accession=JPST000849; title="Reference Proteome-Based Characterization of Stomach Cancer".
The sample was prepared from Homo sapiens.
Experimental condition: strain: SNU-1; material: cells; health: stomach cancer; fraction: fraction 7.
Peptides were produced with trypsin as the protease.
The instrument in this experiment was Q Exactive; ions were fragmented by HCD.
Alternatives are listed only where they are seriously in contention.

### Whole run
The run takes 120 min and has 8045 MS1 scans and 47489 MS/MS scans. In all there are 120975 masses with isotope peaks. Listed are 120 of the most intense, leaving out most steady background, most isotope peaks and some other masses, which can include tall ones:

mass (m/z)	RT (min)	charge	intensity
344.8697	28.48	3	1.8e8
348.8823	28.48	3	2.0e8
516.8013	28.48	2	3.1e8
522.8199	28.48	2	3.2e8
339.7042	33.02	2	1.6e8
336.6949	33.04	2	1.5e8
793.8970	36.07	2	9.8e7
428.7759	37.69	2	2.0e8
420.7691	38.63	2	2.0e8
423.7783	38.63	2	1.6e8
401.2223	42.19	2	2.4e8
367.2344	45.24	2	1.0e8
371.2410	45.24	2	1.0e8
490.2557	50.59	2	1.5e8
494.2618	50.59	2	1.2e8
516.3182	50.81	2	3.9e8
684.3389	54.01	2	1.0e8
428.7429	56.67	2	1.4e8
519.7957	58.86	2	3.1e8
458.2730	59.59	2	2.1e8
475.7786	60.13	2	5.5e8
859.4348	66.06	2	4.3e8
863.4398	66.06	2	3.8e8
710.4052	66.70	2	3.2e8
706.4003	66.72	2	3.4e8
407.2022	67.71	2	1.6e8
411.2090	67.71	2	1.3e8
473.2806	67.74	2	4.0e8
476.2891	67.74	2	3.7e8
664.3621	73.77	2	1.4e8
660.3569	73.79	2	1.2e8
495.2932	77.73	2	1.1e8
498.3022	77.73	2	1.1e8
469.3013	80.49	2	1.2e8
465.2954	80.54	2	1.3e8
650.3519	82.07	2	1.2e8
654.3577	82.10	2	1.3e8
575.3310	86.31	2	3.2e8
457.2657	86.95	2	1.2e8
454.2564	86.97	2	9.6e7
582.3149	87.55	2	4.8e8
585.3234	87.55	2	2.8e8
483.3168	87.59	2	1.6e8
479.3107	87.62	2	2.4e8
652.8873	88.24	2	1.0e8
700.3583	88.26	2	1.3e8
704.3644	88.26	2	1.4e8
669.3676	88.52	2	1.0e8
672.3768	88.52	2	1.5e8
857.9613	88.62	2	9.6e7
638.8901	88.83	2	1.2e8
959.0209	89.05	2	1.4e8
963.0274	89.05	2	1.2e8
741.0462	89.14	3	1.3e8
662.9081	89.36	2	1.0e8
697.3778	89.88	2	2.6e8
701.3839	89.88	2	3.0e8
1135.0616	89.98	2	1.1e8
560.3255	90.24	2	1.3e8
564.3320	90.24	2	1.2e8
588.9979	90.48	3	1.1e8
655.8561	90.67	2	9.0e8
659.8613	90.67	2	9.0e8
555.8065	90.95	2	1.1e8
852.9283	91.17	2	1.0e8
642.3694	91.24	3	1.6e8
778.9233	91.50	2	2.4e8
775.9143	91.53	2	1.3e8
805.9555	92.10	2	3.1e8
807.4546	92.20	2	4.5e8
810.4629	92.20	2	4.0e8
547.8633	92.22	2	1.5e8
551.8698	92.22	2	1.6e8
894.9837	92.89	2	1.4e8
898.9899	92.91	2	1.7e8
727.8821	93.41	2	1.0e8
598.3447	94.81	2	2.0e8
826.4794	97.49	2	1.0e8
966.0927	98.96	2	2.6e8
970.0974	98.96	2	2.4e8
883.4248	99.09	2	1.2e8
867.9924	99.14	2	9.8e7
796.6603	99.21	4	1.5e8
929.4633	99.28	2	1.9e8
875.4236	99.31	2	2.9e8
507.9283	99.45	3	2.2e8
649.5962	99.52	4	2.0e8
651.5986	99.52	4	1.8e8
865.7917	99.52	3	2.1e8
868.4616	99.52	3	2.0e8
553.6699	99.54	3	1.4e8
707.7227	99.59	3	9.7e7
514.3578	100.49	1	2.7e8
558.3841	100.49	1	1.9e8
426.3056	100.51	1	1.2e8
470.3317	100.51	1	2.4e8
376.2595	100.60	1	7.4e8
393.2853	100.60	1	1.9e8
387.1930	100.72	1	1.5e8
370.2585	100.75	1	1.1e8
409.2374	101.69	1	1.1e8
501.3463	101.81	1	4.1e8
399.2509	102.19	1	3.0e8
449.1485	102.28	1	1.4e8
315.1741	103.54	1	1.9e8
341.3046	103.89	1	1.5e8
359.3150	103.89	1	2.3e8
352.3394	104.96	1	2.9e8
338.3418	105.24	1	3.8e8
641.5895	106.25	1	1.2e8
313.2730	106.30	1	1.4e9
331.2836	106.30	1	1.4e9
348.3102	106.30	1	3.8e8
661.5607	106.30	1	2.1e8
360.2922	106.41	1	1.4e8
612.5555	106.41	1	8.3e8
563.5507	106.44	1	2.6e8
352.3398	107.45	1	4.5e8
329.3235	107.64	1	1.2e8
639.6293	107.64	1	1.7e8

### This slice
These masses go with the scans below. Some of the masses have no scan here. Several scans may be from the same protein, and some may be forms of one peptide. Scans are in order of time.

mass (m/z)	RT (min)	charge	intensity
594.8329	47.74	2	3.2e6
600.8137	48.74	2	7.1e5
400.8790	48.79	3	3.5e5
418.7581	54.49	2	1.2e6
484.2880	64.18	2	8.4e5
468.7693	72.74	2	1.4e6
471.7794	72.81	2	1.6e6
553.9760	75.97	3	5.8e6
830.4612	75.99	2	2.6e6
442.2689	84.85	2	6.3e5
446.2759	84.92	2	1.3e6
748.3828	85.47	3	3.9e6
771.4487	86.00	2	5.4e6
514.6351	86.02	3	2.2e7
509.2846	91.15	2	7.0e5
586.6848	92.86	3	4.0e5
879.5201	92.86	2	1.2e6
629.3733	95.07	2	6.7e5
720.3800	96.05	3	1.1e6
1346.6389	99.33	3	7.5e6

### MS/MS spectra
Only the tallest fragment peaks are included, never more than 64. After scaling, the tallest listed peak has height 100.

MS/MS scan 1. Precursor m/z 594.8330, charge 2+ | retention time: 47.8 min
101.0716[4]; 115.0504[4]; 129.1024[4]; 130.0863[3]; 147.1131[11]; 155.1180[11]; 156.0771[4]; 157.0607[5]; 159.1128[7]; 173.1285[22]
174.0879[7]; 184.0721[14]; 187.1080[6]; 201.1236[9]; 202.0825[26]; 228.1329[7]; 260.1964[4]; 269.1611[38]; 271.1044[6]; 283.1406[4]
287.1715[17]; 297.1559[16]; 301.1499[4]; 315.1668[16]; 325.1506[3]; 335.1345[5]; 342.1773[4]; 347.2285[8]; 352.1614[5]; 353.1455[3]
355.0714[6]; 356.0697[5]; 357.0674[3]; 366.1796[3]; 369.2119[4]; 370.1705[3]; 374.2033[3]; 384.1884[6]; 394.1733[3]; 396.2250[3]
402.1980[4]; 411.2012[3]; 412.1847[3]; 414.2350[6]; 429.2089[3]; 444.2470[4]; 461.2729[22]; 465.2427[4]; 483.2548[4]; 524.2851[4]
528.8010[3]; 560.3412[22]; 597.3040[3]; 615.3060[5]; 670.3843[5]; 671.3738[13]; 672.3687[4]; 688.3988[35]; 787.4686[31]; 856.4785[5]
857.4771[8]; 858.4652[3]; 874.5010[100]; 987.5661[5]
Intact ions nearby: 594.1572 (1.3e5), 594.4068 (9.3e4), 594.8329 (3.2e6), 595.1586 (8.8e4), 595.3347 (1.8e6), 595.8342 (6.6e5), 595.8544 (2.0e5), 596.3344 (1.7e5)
Sequence: GGSISVQVNSIK
P(correct): 99%
Annotation: 101.0716 is Q immonium, 115.0504 is b2, 129.1024 is y1-H2O, 130.0863 is y1-NH3, 147.1131 is y1, 159.1128 is internal SV-CO, 173.1285 is internal SI-CO, 174.0879 is a3, 184.0721 is b3-H2O, 187.1080 is internal SV, 201.1236 is internal SI, 202.0825 is b3, 228.1329 is internal VQ, 260.1964 is y2, 283.1406 is internal VNS-H2O, 287.1715 is a4, 297.1559 is b4-H2O, 301.1499 is internal VNS, 315.1668 is b4, 342.1773 is internal QVN, 347.2285 is y3, 374.2033 is a5, 384.1884 is b5-H2O, 402.1980 is b5, 414.2350 is internal SVQV, 429.2089 is internal QVNS, 444.2470 is y4-NH3, 461.2729 is y4, 483.2548 is b6-H2O, 560.3412 is y5, 670.3843 is y6-H2O, 671.3738 is y6-NH3, 688.3988 is y6, 787.4686 is y7, 857.4771 is y8-NH3, 874.5010 is y8

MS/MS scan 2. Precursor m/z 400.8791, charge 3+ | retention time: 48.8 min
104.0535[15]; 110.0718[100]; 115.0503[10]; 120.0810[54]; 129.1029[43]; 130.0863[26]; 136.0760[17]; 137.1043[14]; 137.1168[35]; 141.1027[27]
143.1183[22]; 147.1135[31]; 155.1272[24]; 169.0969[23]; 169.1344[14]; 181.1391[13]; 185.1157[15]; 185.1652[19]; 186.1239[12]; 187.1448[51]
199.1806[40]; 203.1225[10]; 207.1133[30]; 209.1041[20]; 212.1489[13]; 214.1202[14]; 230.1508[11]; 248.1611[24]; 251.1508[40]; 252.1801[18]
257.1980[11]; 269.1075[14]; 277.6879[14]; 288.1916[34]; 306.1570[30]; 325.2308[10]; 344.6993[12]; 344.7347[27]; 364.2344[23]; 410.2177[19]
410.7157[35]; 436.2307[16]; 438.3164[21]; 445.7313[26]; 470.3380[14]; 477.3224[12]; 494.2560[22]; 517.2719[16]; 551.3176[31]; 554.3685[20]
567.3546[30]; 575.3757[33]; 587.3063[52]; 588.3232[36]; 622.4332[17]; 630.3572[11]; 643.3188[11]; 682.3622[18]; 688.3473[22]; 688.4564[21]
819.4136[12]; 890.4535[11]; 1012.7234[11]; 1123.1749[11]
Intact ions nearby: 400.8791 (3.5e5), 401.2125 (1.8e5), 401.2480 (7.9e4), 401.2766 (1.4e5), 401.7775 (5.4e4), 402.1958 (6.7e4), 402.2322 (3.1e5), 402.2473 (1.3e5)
Sequence: GGVPAHMFGVTK
P(correct): 99%
Annotation: 104.0535 is M immonium, 110.0718 is H immonium, 115.0503 is b2, 120.0810 is F immonium, 129.1029 is y1-H2O, 130.0863 is y1-NH3, 147.1135 is y1, 186.1239 is a3, 214.1202 is b3, 230.1508 is y2-H2O, 248.1611 is y2, 306.1570 is internal PAH, 410.2177 is y7++, 445.7313 is y8++, 494.2560 is y9++, 551.3176 is y5, 682.3622 is y6, 819.4136 is y7, 890.4535 is y8

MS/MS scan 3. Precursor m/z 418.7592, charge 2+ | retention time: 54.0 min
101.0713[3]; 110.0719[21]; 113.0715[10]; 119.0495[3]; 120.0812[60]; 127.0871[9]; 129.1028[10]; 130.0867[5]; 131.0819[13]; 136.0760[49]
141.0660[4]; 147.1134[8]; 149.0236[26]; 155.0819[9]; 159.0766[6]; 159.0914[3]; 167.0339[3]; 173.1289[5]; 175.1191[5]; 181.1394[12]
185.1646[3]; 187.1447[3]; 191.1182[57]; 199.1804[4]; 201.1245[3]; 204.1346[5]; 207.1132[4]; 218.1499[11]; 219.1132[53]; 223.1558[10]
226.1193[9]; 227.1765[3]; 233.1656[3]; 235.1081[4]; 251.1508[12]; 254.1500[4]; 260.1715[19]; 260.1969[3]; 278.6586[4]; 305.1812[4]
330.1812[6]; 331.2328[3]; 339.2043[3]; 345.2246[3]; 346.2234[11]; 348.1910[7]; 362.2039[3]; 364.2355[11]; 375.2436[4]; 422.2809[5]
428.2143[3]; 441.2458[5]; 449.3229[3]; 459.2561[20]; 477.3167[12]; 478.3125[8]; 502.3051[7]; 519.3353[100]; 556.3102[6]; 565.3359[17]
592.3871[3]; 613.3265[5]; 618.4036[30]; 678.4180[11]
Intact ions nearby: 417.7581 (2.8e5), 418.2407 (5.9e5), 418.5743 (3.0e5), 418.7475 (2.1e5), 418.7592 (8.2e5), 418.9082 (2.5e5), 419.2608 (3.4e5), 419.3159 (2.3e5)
Sequence: AFVPQLR(+6)
P(correct): 95%
Annotation: 101.0713 is Q immonium, 120.0812 is F immonium, 181.1394 is y1, 191.1182 is a2, 219.1132 is b2, 226.1193 is internal PQ, 260.1715 is y4++, 339.2043 is internal PQL, 422.2809 is y3, 502.3051 is y4-NH3, 519.3353 is y4, 618.4036 is y5

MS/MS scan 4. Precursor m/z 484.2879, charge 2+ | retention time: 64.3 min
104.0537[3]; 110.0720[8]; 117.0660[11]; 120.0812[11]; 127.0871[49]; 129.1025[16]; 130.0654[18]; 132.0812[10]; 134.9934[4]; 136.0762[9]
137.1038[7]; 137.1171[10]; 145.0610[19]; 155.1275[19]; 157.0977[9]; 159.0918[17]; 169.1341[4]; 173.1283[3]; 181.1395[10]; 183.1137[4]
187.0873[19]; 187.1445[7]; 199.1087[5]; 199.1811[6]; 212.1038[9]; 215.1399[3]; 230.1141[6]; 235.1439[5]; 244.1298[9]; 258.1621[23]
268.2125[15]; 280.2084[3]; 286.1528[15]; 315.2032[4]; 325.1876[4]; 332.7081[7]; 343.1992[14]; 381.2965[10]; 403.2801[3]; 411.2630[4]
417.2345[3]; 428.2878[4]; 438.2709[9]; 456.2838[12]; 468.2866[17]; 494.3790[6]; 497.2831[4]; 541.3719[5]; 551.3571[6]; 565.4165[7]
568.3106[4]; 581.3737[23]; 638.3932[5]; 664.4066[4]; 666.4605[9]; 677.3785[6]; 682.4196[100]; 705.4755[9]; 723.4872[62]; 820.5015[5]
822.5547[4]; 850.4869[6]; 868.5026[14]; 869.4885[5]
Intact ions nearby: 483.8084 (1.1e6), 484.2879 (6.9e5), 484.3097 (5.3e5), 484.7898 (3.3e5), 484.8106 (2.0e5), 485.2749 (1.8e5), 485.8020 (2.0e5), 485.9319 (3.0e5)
Sequence: VWTITSVR(+6)
P(correct): 99%
Annotation: 159.0918 is W immonium, 181.1395 is y1, 258.1621 is a2, 280.2084 is y2, 286.1528 is b2, 332.7081 is y6-H2O++, 468.2866 is y4, 581.3737 is y5, 664.4066 is y6-H2O, 682.4196 is y6, 850.4869 is y7-H2O, 868.5026 is y7

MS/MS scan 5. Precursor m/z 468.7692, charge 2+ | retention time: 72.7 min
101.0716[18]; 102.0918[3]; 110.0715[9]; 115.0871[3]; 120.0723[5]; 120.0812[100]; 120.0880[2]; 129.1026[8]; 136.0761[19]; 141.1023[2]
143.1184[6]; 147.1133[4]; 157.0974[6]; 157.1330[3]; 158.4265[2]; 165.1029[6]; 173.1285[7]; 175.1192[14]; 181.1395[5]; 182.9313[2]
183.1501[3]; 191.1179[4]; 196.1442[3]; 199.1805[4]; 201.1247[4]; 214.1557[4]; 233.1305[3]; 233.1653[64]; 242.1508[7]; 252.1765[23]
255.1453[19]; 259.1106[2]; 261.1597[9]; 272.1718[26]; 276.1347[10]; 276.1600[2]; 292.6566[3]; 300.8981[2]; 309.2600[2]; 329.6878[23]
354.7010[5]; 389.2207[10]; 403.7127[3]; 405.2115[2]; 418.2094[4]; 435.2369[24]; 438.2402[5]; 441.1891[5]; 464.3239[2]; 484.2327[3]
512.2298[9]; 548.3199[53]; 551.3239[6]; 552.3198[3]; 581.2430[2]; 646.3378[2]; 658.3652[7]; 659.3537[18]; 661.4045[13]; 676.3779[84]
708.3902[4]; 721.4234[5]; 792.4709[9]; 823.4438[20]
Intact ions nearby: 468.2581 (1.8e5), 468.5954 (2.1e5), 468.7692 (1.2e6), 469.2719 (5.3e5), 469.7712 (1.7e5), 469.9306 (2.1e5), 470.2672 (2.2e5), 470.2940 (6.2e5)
Sequence: LFQLYPR
P(correct): 99%
Annotation: 101.0716 is Q immonium, 120.0812 is F immonium, 136.0761 is Y immonium, 175.1192 is y1, 214.1557 is internal QL-CO, 233.1653 is a2, 242.1508 is internal QL, 255.1453 is y2-NH3, 261.1597 is b2, 272.1718 is y2, 276.1347 is internal FQ, 389.2207 is b3, 403.7127 is y6-NH3++, 405.2115 is internal QLY, 418.2094 is y3-NH3, 435.2369 is y3, 548.3199 is y4, 659.3537 is y5-NH3, 676.3779 is y5, 823.4438 is y6

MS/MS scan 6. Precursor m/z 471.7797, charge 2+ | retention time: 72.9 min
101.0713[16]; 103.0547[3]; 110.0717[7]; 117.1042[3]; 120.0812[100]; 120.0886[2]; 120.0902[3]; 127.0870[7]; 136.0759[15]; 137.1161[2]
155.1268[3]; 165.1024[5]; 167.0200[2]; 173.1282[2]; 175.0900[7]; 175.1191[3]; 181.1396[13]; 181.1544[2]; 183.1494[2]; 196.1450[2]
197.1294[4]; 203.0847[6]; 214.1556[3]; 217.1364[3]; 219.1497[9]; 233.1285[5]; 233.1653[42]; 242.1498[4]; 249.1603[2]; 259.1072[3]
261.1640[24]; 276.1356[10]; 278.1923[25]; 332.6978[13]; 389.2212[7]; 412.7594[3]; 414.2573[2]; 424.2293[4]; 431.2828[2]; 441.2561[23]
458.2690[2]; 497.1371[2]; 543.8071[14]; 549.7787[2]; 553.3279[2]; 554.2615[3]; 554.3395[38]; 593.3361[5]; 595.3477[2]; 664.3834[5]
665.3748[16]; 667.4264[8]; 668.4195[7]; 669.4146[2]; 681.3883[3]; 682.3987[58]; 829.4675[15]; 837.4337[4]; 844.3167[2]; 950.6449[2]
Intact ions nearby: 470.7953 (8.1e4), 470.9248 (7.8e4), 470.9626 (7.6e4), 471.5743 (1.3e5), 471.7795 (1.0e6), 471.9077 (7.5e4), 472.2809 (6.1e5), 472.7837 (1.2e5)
Relative to scan 5, the neutral mass is about 6.02 Da heavier. Recurring here: that scan's b3. Shifted by that mass: that scan's y1 to 181.1396, y2 to 278.1923, y3 to 441.2561, y4 to 554.3395, y5 to 682.3987.
Sequence: LFQLYPR(+6)
P(correct): 99%
Annotation: 101.0713 is Q immonium, 120.0812 is F immonium, 136.0759 is Y immonium, 181.1396 is y1, 214.1556 is internal QL-CO, 233.1653 is a2, 242.1498 is internal QL, 276.1356 is internal FQ, 278.1923 is y2, 389.2212 is b3, 424.2293 is y3-NH3, 441.2561 is y3, 554.3395 is y4, 682.3987 is y5, 829.4675 is y6

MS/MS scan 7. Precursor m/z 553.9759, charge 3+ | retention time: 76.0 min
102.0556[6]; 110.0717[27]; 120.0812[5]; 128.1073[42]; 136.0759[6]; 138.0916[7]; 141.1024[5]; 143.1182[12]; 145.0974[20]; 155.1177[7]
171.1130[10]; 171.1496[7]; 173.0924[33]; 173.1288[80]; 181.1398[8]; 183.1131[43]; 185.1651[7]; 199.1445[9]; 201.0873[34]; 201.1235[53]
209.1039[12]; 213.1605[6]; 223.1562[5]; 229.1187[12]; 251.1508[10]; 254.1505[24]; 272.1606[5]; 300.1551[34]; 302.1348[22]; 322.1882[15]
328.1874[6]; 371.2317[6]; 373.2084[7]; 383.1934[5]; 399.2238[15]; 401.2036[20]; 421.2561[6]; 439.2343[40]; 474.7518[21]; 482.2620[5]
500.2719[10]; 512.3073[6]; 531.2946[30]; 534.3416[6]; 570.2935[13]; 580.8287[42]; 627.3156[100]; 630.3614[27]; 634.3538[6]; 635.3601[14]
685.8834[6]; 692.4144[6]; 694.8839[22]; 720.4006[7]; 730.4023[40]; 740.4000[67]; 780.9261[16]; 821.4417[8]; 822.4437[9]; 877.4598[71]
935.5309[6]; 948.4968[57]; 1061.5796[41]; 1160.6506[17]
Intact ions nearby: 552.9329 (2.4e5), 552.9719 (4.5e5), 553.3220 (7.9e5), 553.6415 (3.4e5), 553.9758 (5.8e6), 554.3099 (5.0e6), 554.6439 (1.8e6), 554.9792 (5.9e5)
Sequence: VTAEVVLAHLGGGSTSR(+6)
P(correct): 99%
Annotation: 102.0556 is E immonium, 110.0717 is H immonium, 143.1182 is internal LG-CO, 145.0974 is internal TA-CO, 171.1130 is internal LG, 171.1496 is internal VV-CO, 173.0924 is internal TA, 173.1288 is a2, 181.1398 is y1, 183.1131 is b2-H2O, 185.1651 is internal VL-CO, 199.1445 is internal VV, 201.0873 is internal AE, 201.1235 is b2, 209.1039 is internal AH, 213.1605 is internal VL, 223.1562 is internal HL-CO, 229.1187 is internal EV, 251.1508 is internal HL, 254.1505 is b3-H2O, 272.1606 is b3, 300.1551 is internal AEV, 302.1348 is internal TAE, 322.1882 is internal LAH, 328.1874 is internal EVV, 373.2084 is a4, 383.1934 is b4-H2O, 399.2238 is internal AEVV, 401.2036 is b4, 421.2561 is internal VLAH, 439.2343 is y9++, 474.7518 is y10++, 482.2620 is b5-H2O, 500.2719 is b5, 531.2946 is y11++, 570.2935 is y6, 580.8287 is y12++, 627.3156 is y7, 630.3614 is y13++, 685.8834 is y14-H2O++, 694.8839 is y14++, 730.4023 is y15++, 740.4000 is y8, 780.9261 is y16++, 877.4598 is y9, 948.4968 is y10, 1061.5796 is y11, 1160.6506 is y12

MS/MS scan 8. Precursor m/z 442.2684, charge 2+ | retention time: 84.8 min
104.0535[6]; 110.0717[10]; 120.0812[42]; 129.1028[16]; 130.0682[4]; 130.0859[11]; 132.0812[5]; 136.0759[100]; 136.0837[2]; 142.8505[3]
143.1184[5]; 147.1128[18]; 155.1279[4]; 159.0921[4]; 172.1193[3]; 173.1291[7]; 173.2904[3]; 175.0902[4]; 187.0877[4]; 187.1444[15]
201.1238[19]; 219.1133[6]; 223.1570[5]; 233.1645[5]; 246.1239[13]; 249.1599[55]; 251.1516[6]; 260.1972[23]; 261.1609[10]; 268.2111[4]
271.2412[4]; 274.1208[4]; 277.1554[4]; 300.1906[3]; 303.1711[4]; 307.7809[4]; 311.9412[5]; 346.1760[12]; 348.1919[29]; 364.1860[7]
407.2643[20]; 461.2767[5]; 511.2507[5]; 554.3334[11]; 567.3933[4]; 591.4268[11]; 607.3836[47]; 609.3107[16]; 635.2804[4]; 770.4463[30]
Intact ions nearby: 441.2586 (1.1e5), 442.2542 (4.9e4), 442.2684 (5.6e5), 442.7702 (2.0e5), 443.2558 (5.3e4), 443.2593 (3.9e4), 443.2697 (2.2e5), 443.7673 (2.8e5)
Sequence: LYSLFLK
P(correct): 50%
Also possible: LYSIFIK 50%
These differ only by I and L, which have the same mass.
Annotation, taking the likeliest candidate: 120.0812 is F immonium, 129.1028 is y1-H2O, 130.0859 is y1-NH3, 136.0759 is Y immonium, 147.1128 is y1, 173.1291 is internal SL-CO, 201.1238 is internal SL, 233.1645 is internal LF-CO, 249.1599 is a2, 260.1972 is y2, 261.1609 is internal LF, 277.1554 is b2, 346.1760 is b3-H2O, 348.1919 is internal SLF, 364.1860 is b3, 407.2643 is y3, 461.2767 is internal SLFL, 607.3836 is y5, 770.4463 is y6

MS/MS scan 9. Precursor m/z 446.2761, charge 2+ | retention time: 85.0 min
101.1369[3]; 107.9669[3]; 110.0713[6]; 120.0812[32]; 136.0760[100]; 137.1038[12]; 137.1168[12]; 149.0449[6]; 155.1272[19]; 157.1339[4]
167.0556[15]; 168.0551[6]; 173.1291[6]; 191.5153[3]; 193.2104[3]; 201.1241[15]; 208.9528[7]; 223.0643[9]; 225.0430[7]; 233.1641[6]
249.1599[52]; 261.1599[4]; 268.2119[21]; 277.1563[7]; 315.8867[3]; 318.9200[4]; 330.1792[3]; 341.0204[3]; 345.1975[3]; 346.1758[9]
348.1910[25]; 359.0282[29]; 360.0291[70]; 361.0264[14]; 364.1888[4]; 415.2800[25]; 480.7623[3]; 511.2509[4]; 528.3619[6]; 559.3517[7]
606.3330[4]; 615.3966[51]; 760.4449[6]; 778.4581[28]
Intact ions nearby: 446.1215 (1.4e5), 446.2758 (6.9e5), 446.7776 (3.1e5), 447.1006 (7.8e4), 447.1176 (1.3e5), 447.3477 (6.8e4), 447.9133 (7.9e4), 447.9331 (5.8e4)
Sequence: LYSLFLK(+8)
P(correct): 50%
Also possible: LYSIFIK(+8) 50%
These differ only by I and L, which have the same mass.
Annotation, taking the likeliest candidate: 120.0812 is F immonium, 136.0760 is Y immonium, 137.1168 is y1-H2O, 155.1272 is y1, 173.1291 is internal SL-CO, 201.1241 is internal SL, 233.1641 is internal LF-CO, 249.1599 is a2, 261.1599 is internal LF, 268.2119 is y2, 277.1563 is b2, 330.1792 is internal SLF-H2O, 346.1758 is b3-H2O, 348.1910 is internal SLF, 364.1888 is b3, 415.2800 is y3, 528.3619 is y4, 606.3330 is b5-H2O, 615.3966 is y5, 760.4449 is y6-H2O, 778.4581 is y6

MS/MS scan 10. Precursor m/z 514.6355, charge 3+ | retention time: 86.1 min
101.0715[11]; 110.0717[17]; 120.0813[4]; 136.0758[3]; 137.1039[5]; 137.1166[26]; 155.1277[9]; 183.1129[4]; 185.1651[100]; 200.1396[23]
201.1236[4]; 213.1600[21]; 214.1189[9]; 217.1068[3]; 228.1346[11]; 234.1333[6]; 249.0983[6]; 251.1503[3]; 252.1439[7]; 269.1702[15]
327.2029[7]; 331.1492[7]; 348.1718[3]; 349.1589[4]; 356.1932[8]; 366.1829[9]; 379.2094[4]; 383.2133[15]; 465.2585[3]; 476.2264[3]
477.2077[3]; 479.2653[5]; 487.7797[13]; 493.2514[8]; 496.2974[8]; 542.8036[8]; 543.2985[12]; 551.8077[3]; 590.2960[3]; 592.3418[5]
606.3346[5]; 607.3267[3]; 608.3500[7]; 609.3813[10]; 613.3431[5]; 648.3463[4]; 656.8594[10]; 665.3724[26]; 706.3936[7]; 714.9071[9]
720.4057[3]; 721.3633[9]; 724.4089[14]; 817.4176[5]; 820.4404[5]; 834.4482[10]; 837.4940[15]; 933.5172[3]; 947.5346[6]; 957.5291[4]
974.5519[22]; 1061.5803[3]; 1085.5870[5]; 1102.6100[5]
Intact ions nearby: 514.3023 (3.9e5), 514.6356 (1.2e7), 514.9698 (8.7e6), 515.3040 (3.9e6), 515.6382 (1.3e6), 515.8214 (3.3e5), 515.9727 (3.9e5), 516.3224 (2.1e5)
Sequence: LVNLQHLDLLNNK(+8)
P(correct): 99%
Annotation: 101.0715 is Q immonium, 110.0717 is H immonium, 137.1166 is y1-H2O, 155.1277 is y1, 185.1651 is a2, 200.1396 is internal NL-CO, 213.1600 is b2, 214.1189 is internal VN, 228.1346 is internal NL, 251.1503 is internal HL, 252.1439 is y2-NH3, 269.1702 is y2, 327.2029 is b3, 356.1932 is internal NLQ, 366.1829 is y3-NH3, 379.2094 is internal LQH, 383.2133 is y3, 479.2653 is internal HLDL, 487.7797 is y8++, 493.2514 is internal NLQH, 496.2974 is y4, 542.8036 is y9-H2O++, 543.2985 is y9-NH3++, 551.8077 is y9++, 608.3500 is y10++, 609.3813 is y5, 656.8594 is y11-NH3++, 665.3724 is y11++, 706.3936 is y6-H2O, 714.9071 is y12++, 724.4089 is y6, 837.4940 is y7, 933.5172 is b8, 957.5291 is y8-NH3, 974.5519 is y8, 1085.5870 is y9-NH3, 1102.6100 is y9

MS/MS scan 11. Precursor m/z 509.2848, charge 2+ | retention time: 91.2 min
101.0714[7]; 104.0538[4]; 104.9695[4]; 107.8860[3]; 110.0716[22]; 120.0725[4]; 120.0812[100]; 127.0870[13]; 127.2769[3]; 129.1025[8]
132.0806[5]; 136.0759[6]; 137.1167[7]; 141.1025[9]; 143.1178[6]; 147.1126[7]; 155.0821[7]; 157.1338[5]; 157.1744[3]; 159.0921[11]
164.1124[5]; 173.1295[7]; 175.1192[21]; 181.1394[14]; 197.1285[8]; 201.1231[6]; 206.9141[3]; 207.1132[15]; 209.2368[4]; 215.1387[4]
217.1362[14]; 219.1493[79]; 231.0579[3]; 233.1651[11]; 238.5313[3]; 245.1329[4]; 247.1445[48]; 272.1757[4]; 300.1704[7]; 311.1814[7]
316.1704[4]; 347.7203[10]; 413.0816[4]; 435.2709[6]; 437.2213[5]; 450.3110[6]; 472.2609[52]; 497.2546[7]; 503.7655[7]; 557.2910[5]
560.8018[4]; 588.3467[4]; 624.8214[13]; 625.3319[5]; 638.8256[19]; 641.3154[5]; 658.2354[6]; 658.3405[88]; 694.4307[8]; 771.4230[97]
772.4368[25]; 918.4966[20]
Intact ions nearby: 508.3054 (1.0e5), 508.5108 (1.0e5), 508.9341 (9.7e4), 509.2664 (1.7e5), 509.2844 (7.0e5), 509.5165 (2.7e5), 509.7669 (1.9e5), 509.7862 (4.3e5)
Sequence: VFLWGSFR(+6)
P(correct): 99%
Annotation: 120.0812 is F immonium, 159.0921 is W immonium, 164.1124 is y1-NH3, 181.1394 is y1, 219.1493 is a2, 247.1445 is b2, 272.1757 is internal LW-CO, 300.1704 is internal LW, 311.1814 is y2-NH3, 472.2609 is y4, 641.3154 is y5-NH3, 658.3405 is y5, 771.4230 is y6, 918.4966 is y7

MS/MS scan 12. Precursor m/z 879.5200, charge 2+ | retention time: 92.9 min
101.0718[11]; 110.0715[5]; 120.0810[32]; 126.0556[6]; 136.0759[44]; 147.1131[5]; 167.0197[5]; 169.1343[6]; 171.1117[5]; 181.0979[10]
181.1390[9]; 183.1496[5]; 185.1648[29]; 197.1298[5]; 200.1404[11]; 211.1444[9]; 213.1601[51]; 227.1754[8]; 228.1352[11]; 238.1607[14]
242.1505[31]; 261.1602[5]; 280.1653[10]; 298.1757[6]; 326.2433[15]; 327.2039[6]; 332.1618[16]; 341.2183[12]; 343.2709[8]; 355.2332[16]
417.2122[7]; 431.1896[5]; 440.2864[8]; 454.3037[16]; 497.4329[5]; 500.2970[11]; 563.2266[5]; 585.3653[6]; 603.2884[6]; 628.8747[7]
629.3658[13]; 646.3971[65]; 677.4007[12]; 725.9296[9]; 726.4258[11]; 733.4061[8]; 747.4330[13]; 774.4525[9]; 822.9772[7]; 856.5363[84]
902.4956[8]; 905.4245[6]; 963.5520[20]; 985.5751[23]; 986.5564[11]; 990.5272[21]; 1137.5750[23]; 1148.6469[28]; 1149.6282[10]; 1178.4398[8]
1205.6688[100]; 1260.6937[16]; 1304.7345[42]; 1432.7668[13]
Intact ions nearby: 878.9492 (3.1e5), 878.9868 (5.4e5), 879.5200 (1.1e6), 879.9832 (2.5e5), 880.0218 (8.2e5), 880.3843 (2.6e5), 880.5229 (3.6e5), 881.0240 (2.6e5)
Sequence: VLIQVGYEPLPPTIGR(+6)
P(correct): 99%
Annotation: 101.0718 is Q immonium, 136.0759 is Y immonium, 171.1117 is internal IG, 181.1390 is y1, 183.1496 is internal PL-CO, 185.1648 is a2, 200.1404 is internal QV-CO, 211.1444 is internal PL, 213.1601 is b2, 227.1754 is internal LI, 228.1352 is internal QV, 238.1607 is y2, 242.1505 is internal IQ, 326.2433 is b3, 341.2183 is internal IQV, 355.2332 is internal LIQ, 454.3037 is b4, 629.3658 is y6-NH3, 646.3971 is y6, 856.5363 is y8, 902.4956 is b8, 985.5751 is y9, 1148.6469 is y10, 1205.6688 is y11, 1304.7345 is y12

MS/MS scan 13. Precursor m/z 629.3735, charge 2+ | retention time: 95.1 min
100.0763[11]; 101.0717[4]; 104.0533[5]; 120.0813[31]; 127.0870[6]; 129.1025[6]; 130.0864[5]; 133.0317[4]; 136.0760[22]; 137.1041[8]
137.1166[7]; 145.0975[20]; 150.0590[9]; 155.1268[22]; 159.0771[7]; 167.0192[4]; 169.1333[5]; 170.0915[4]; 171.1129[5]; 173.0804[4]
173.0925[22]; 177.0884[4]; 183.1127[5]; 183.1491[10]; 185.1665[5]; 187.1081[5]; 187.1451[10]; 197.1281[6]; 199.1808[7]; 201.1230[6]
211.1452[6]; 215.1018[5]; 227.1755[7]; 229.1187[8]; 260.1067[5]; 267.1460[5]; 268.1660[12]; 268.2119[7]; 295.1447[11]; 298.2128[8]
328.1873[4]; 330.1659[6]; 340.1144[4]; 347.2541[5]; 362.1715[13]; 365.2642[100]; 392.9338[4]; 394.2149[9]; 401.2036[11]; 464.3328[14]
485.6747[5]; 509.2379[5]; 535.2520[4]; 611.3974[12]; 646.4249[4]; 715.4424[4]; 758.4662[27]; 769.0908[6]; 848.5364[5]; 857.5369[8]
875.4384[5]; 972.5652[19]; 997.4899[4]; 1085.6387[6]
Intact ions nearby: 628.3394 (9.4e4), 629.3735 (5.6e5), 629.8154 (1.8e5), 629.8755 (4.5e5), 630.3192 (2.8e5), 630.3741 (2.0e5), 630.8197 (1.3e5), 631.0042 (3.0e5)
Sequence: ATLDVFFVPLK(+8)
P(correct): 99%
Annotation: 120.0813 is F immonium, 137.1166 is y1-H2O, 145.0975 is a2, 155.1268 is y1, 169.1333 is internal VP-CO, 173.0925 is b2, 183.1491 is internal PL-CO, 187.1081 is internal DV-CO, 197.1281 is internal VP, 201.1230 is internal LD-CO, 211.1452 is internal PL, 215.1018 is internal DV, 229.1187 is internal LD, 268.1660 is b3-H2O, 268.2119 is y2, 295.1447 is internal FF, 328.1873 is internal LDV, 330.1659 is internal TLD, 347.2541 is y3-H2O, 362.1715 is internal DVF, 365.2642 is y3, 394.2149 is internal VFF, 401.2036 is b4, 464.3328 is y4, 509.2379 is internal DVFF, 611.3974 is y5, 758.4662 is y6, 857.5369 is y7, 972.5652 is y8, 1085.6387 is y9

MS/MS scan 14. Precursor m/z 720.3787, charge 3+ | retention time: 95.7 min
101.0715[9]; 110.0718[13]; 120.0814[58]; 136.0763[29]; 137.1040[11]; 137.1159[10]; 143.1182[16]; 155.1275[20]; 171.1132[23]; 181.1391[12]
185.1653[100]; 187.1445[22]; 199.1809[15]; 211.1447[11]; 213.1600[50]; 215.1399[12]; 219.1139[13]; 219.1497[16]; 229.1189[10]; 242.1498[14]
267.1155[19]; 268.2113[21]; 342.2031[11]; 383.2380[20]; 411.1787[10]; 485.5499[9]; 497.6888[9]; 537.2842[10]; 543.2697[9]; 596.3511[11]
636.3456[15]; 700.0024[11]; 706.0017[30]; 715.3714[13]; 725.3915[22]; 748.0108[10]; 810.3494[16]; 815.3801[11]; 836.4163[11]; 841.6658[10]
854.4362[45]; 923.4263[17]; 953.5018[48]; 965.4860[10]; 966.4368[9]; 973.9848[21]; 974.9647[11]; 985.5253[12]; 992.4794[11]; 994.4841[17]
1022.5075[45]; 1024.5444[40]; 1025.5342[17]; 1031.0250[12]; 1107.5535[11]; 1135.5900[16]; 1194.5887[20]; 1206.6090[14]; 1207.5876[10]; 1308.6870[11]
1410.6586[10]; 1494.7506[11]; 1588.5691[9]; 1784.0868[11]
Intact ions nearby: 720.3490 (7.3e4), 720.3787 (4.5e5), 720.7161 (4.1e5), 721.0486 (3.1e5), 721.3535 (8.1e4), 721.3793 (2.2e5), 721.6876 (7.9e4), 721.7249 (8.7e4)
Sequence: VIEVSHWGNIAVEENVDLK(+8)
P(correct): 99%
Annotation: 110.0718 is H immonium, 137.1159 is y1-H2O, 143.1182 is internal AV-CO, 155.1275 is y1, 171.1132 is internal AV, 185.1653 is a2, 213.1600 is b2, 229.1189 is internal EV, 268.2113 is y2, 342.2031 is b3, 383.2380 is y3, 411.1787 is internal SHW, 596.3511 is y5, 725.3915 is y6, 836.4163 is y7-H2O, 854.4362 is y7, 953.5018 is y8, 965.4860 is y17-NH3++, 973.9848 is y17++, 994.4841 is b18-NH3++, 1022.5075 is b9, 1024.5444 is y9, 1135.5900 is b10, 1308.6870 is y12

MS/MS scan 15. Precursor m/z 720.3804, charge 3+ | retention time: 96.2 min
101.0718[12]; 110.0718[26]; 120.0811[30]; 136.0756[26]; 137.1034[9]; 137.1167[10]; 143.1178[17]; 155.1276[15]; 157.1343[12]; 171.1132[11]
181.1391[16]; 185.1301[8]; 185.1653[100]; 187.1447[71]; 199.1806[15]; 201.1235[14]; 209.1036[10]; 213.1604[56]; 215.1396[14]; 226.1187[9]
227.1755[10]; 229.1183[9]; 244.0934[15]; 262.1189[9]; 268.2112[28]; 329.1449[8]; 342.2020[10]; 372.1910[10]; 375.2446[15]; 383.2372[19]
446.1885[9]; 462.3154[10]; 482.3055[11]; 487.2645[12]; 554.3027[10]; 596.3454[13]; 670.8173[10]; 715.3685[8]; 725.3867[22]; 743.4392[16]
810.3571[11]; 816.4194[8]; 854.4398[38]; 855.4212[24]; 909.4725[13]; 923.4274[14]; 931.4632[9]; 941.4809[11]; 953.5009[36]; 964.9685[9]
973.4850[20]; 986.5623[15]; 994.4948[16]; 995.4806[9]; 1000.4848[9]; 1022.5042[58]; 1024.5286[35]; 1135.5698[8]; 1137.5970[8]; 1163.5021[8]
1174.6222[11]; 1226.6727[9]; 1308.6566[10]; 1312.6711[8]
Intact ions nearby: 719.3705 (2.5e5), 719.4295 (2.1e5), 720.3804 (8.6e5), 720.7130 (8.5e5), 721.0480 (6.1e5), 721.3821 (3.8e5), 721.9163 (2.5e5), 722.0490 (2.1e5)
Same precursor as scan 14 and at about the same time. The peaks in common include scan 14's y1, y2, y3, y5, y6, y7, y8 and y9.
Sequence: VIEVSHWGNIAVEENVDLK(+8)
P(correct): 99%
Annotation: 110.0718 is H immonium, 137.1167 is y1-H2O, 143.1178 is internal AV-CO, 155.1276 is y1, 157.1343 is internal IA-CO, 171.1132 is internal AV, 185.1301 is internal IA, 185.1653 is a2, 201.1235 is internal EV-CO, 213.1604 is b2, 229.1183 is internal EV, 244.0934 is internal EN, 268.2112 is y2, 329.1449 is internal NVD, 342.2020 is b3, 383.2372 is y3, 482.3055 is y4, 596.3454 is y5, 725.3867 is y6, 816.4194 is y14++, 854.4398 is y7, 909.4725 is y16++, 953.5009 is y8, 964.9685 is y17-H2O++, 994.4948 is b18-NH3++, 1022.5042 is b9, 1024.5286 is y9, 1135.5698 is b10

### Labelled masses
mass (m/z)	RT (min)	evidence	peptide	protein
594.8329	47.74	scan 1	GGSISVQVNSIK	NOLC1 (or a close relative)
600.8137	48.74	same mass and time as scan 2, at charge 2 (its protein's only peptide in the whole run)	GGVPAHMFGVTK	ECD (rests on one peptide)
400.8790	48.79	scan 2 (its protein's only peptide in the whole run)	GGVPAHMFGVTK	ECD (rests on one peptide)
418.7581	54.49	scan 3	AFVPQLR(+6)	SMARCA4
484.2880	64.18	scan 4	VWTITSVR(+6)	NOLC1
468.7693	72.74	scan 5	LFQLYPR	MRPL41
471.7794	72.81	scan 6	LFQLYPR(+6)	MRPL41
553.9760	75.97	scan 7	VTAEVVLAHLGGGSTSR(+6)	RPN1
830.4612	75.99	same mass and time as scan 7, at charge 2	VTAEVVLAHLGGGSTSR(+6)	RPN1
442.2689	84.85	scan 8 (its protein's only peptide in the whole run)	LYSLFLK (I or L uncertain)	SUCLA2 (or a close relative) (rests on one peptide)
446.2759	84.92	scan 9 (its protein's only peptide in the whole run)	LYSLFLK(+8) (I or L uncertain)	SUCLA2 (or a close relative) (rests on one peptide)
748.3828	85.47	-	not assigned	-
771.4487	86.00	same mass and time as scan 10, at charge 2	LVNLQHLDLLNNK(+8)	LRRC59
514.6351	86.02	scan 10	LVNLQHLDLLNNK(+8)	LRRC59
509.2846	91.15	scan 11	VFLWGSFR(+6)	RCC1
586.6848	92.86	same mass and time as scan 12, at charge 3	VLIQVGYEPLPPTIGR(+6)	MTCH2
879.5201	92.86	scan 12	VLIQVGYEPLPPTIGR(+6)	MTCH2
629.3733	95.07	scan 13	ATLDVFFVPLK(+8)	CDKN2AIP
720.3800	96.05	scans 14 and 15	VIEVSHWGNIAVEENVDLK(+8)	RPN1
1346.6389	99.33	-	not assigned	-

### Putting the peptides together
- Scans 1 and 4: 2 peptides of Isoform Beta of Nucleolar and coiled-body phosphoprotein 1 (NOLC1, Q14978-2). These scans cover residues 242-249 and 694-705 of its 709 residues. 1 of the peptides could also come from a close relative.
- Scans 7, 14 and 15: 2 peptides of Dolichyl-diphosphooligosaccharide--protein glycosyltransferase subunit 1 (RPN1, P04843). These scans cover residues 49-65 and 233-251 of its 607 residues.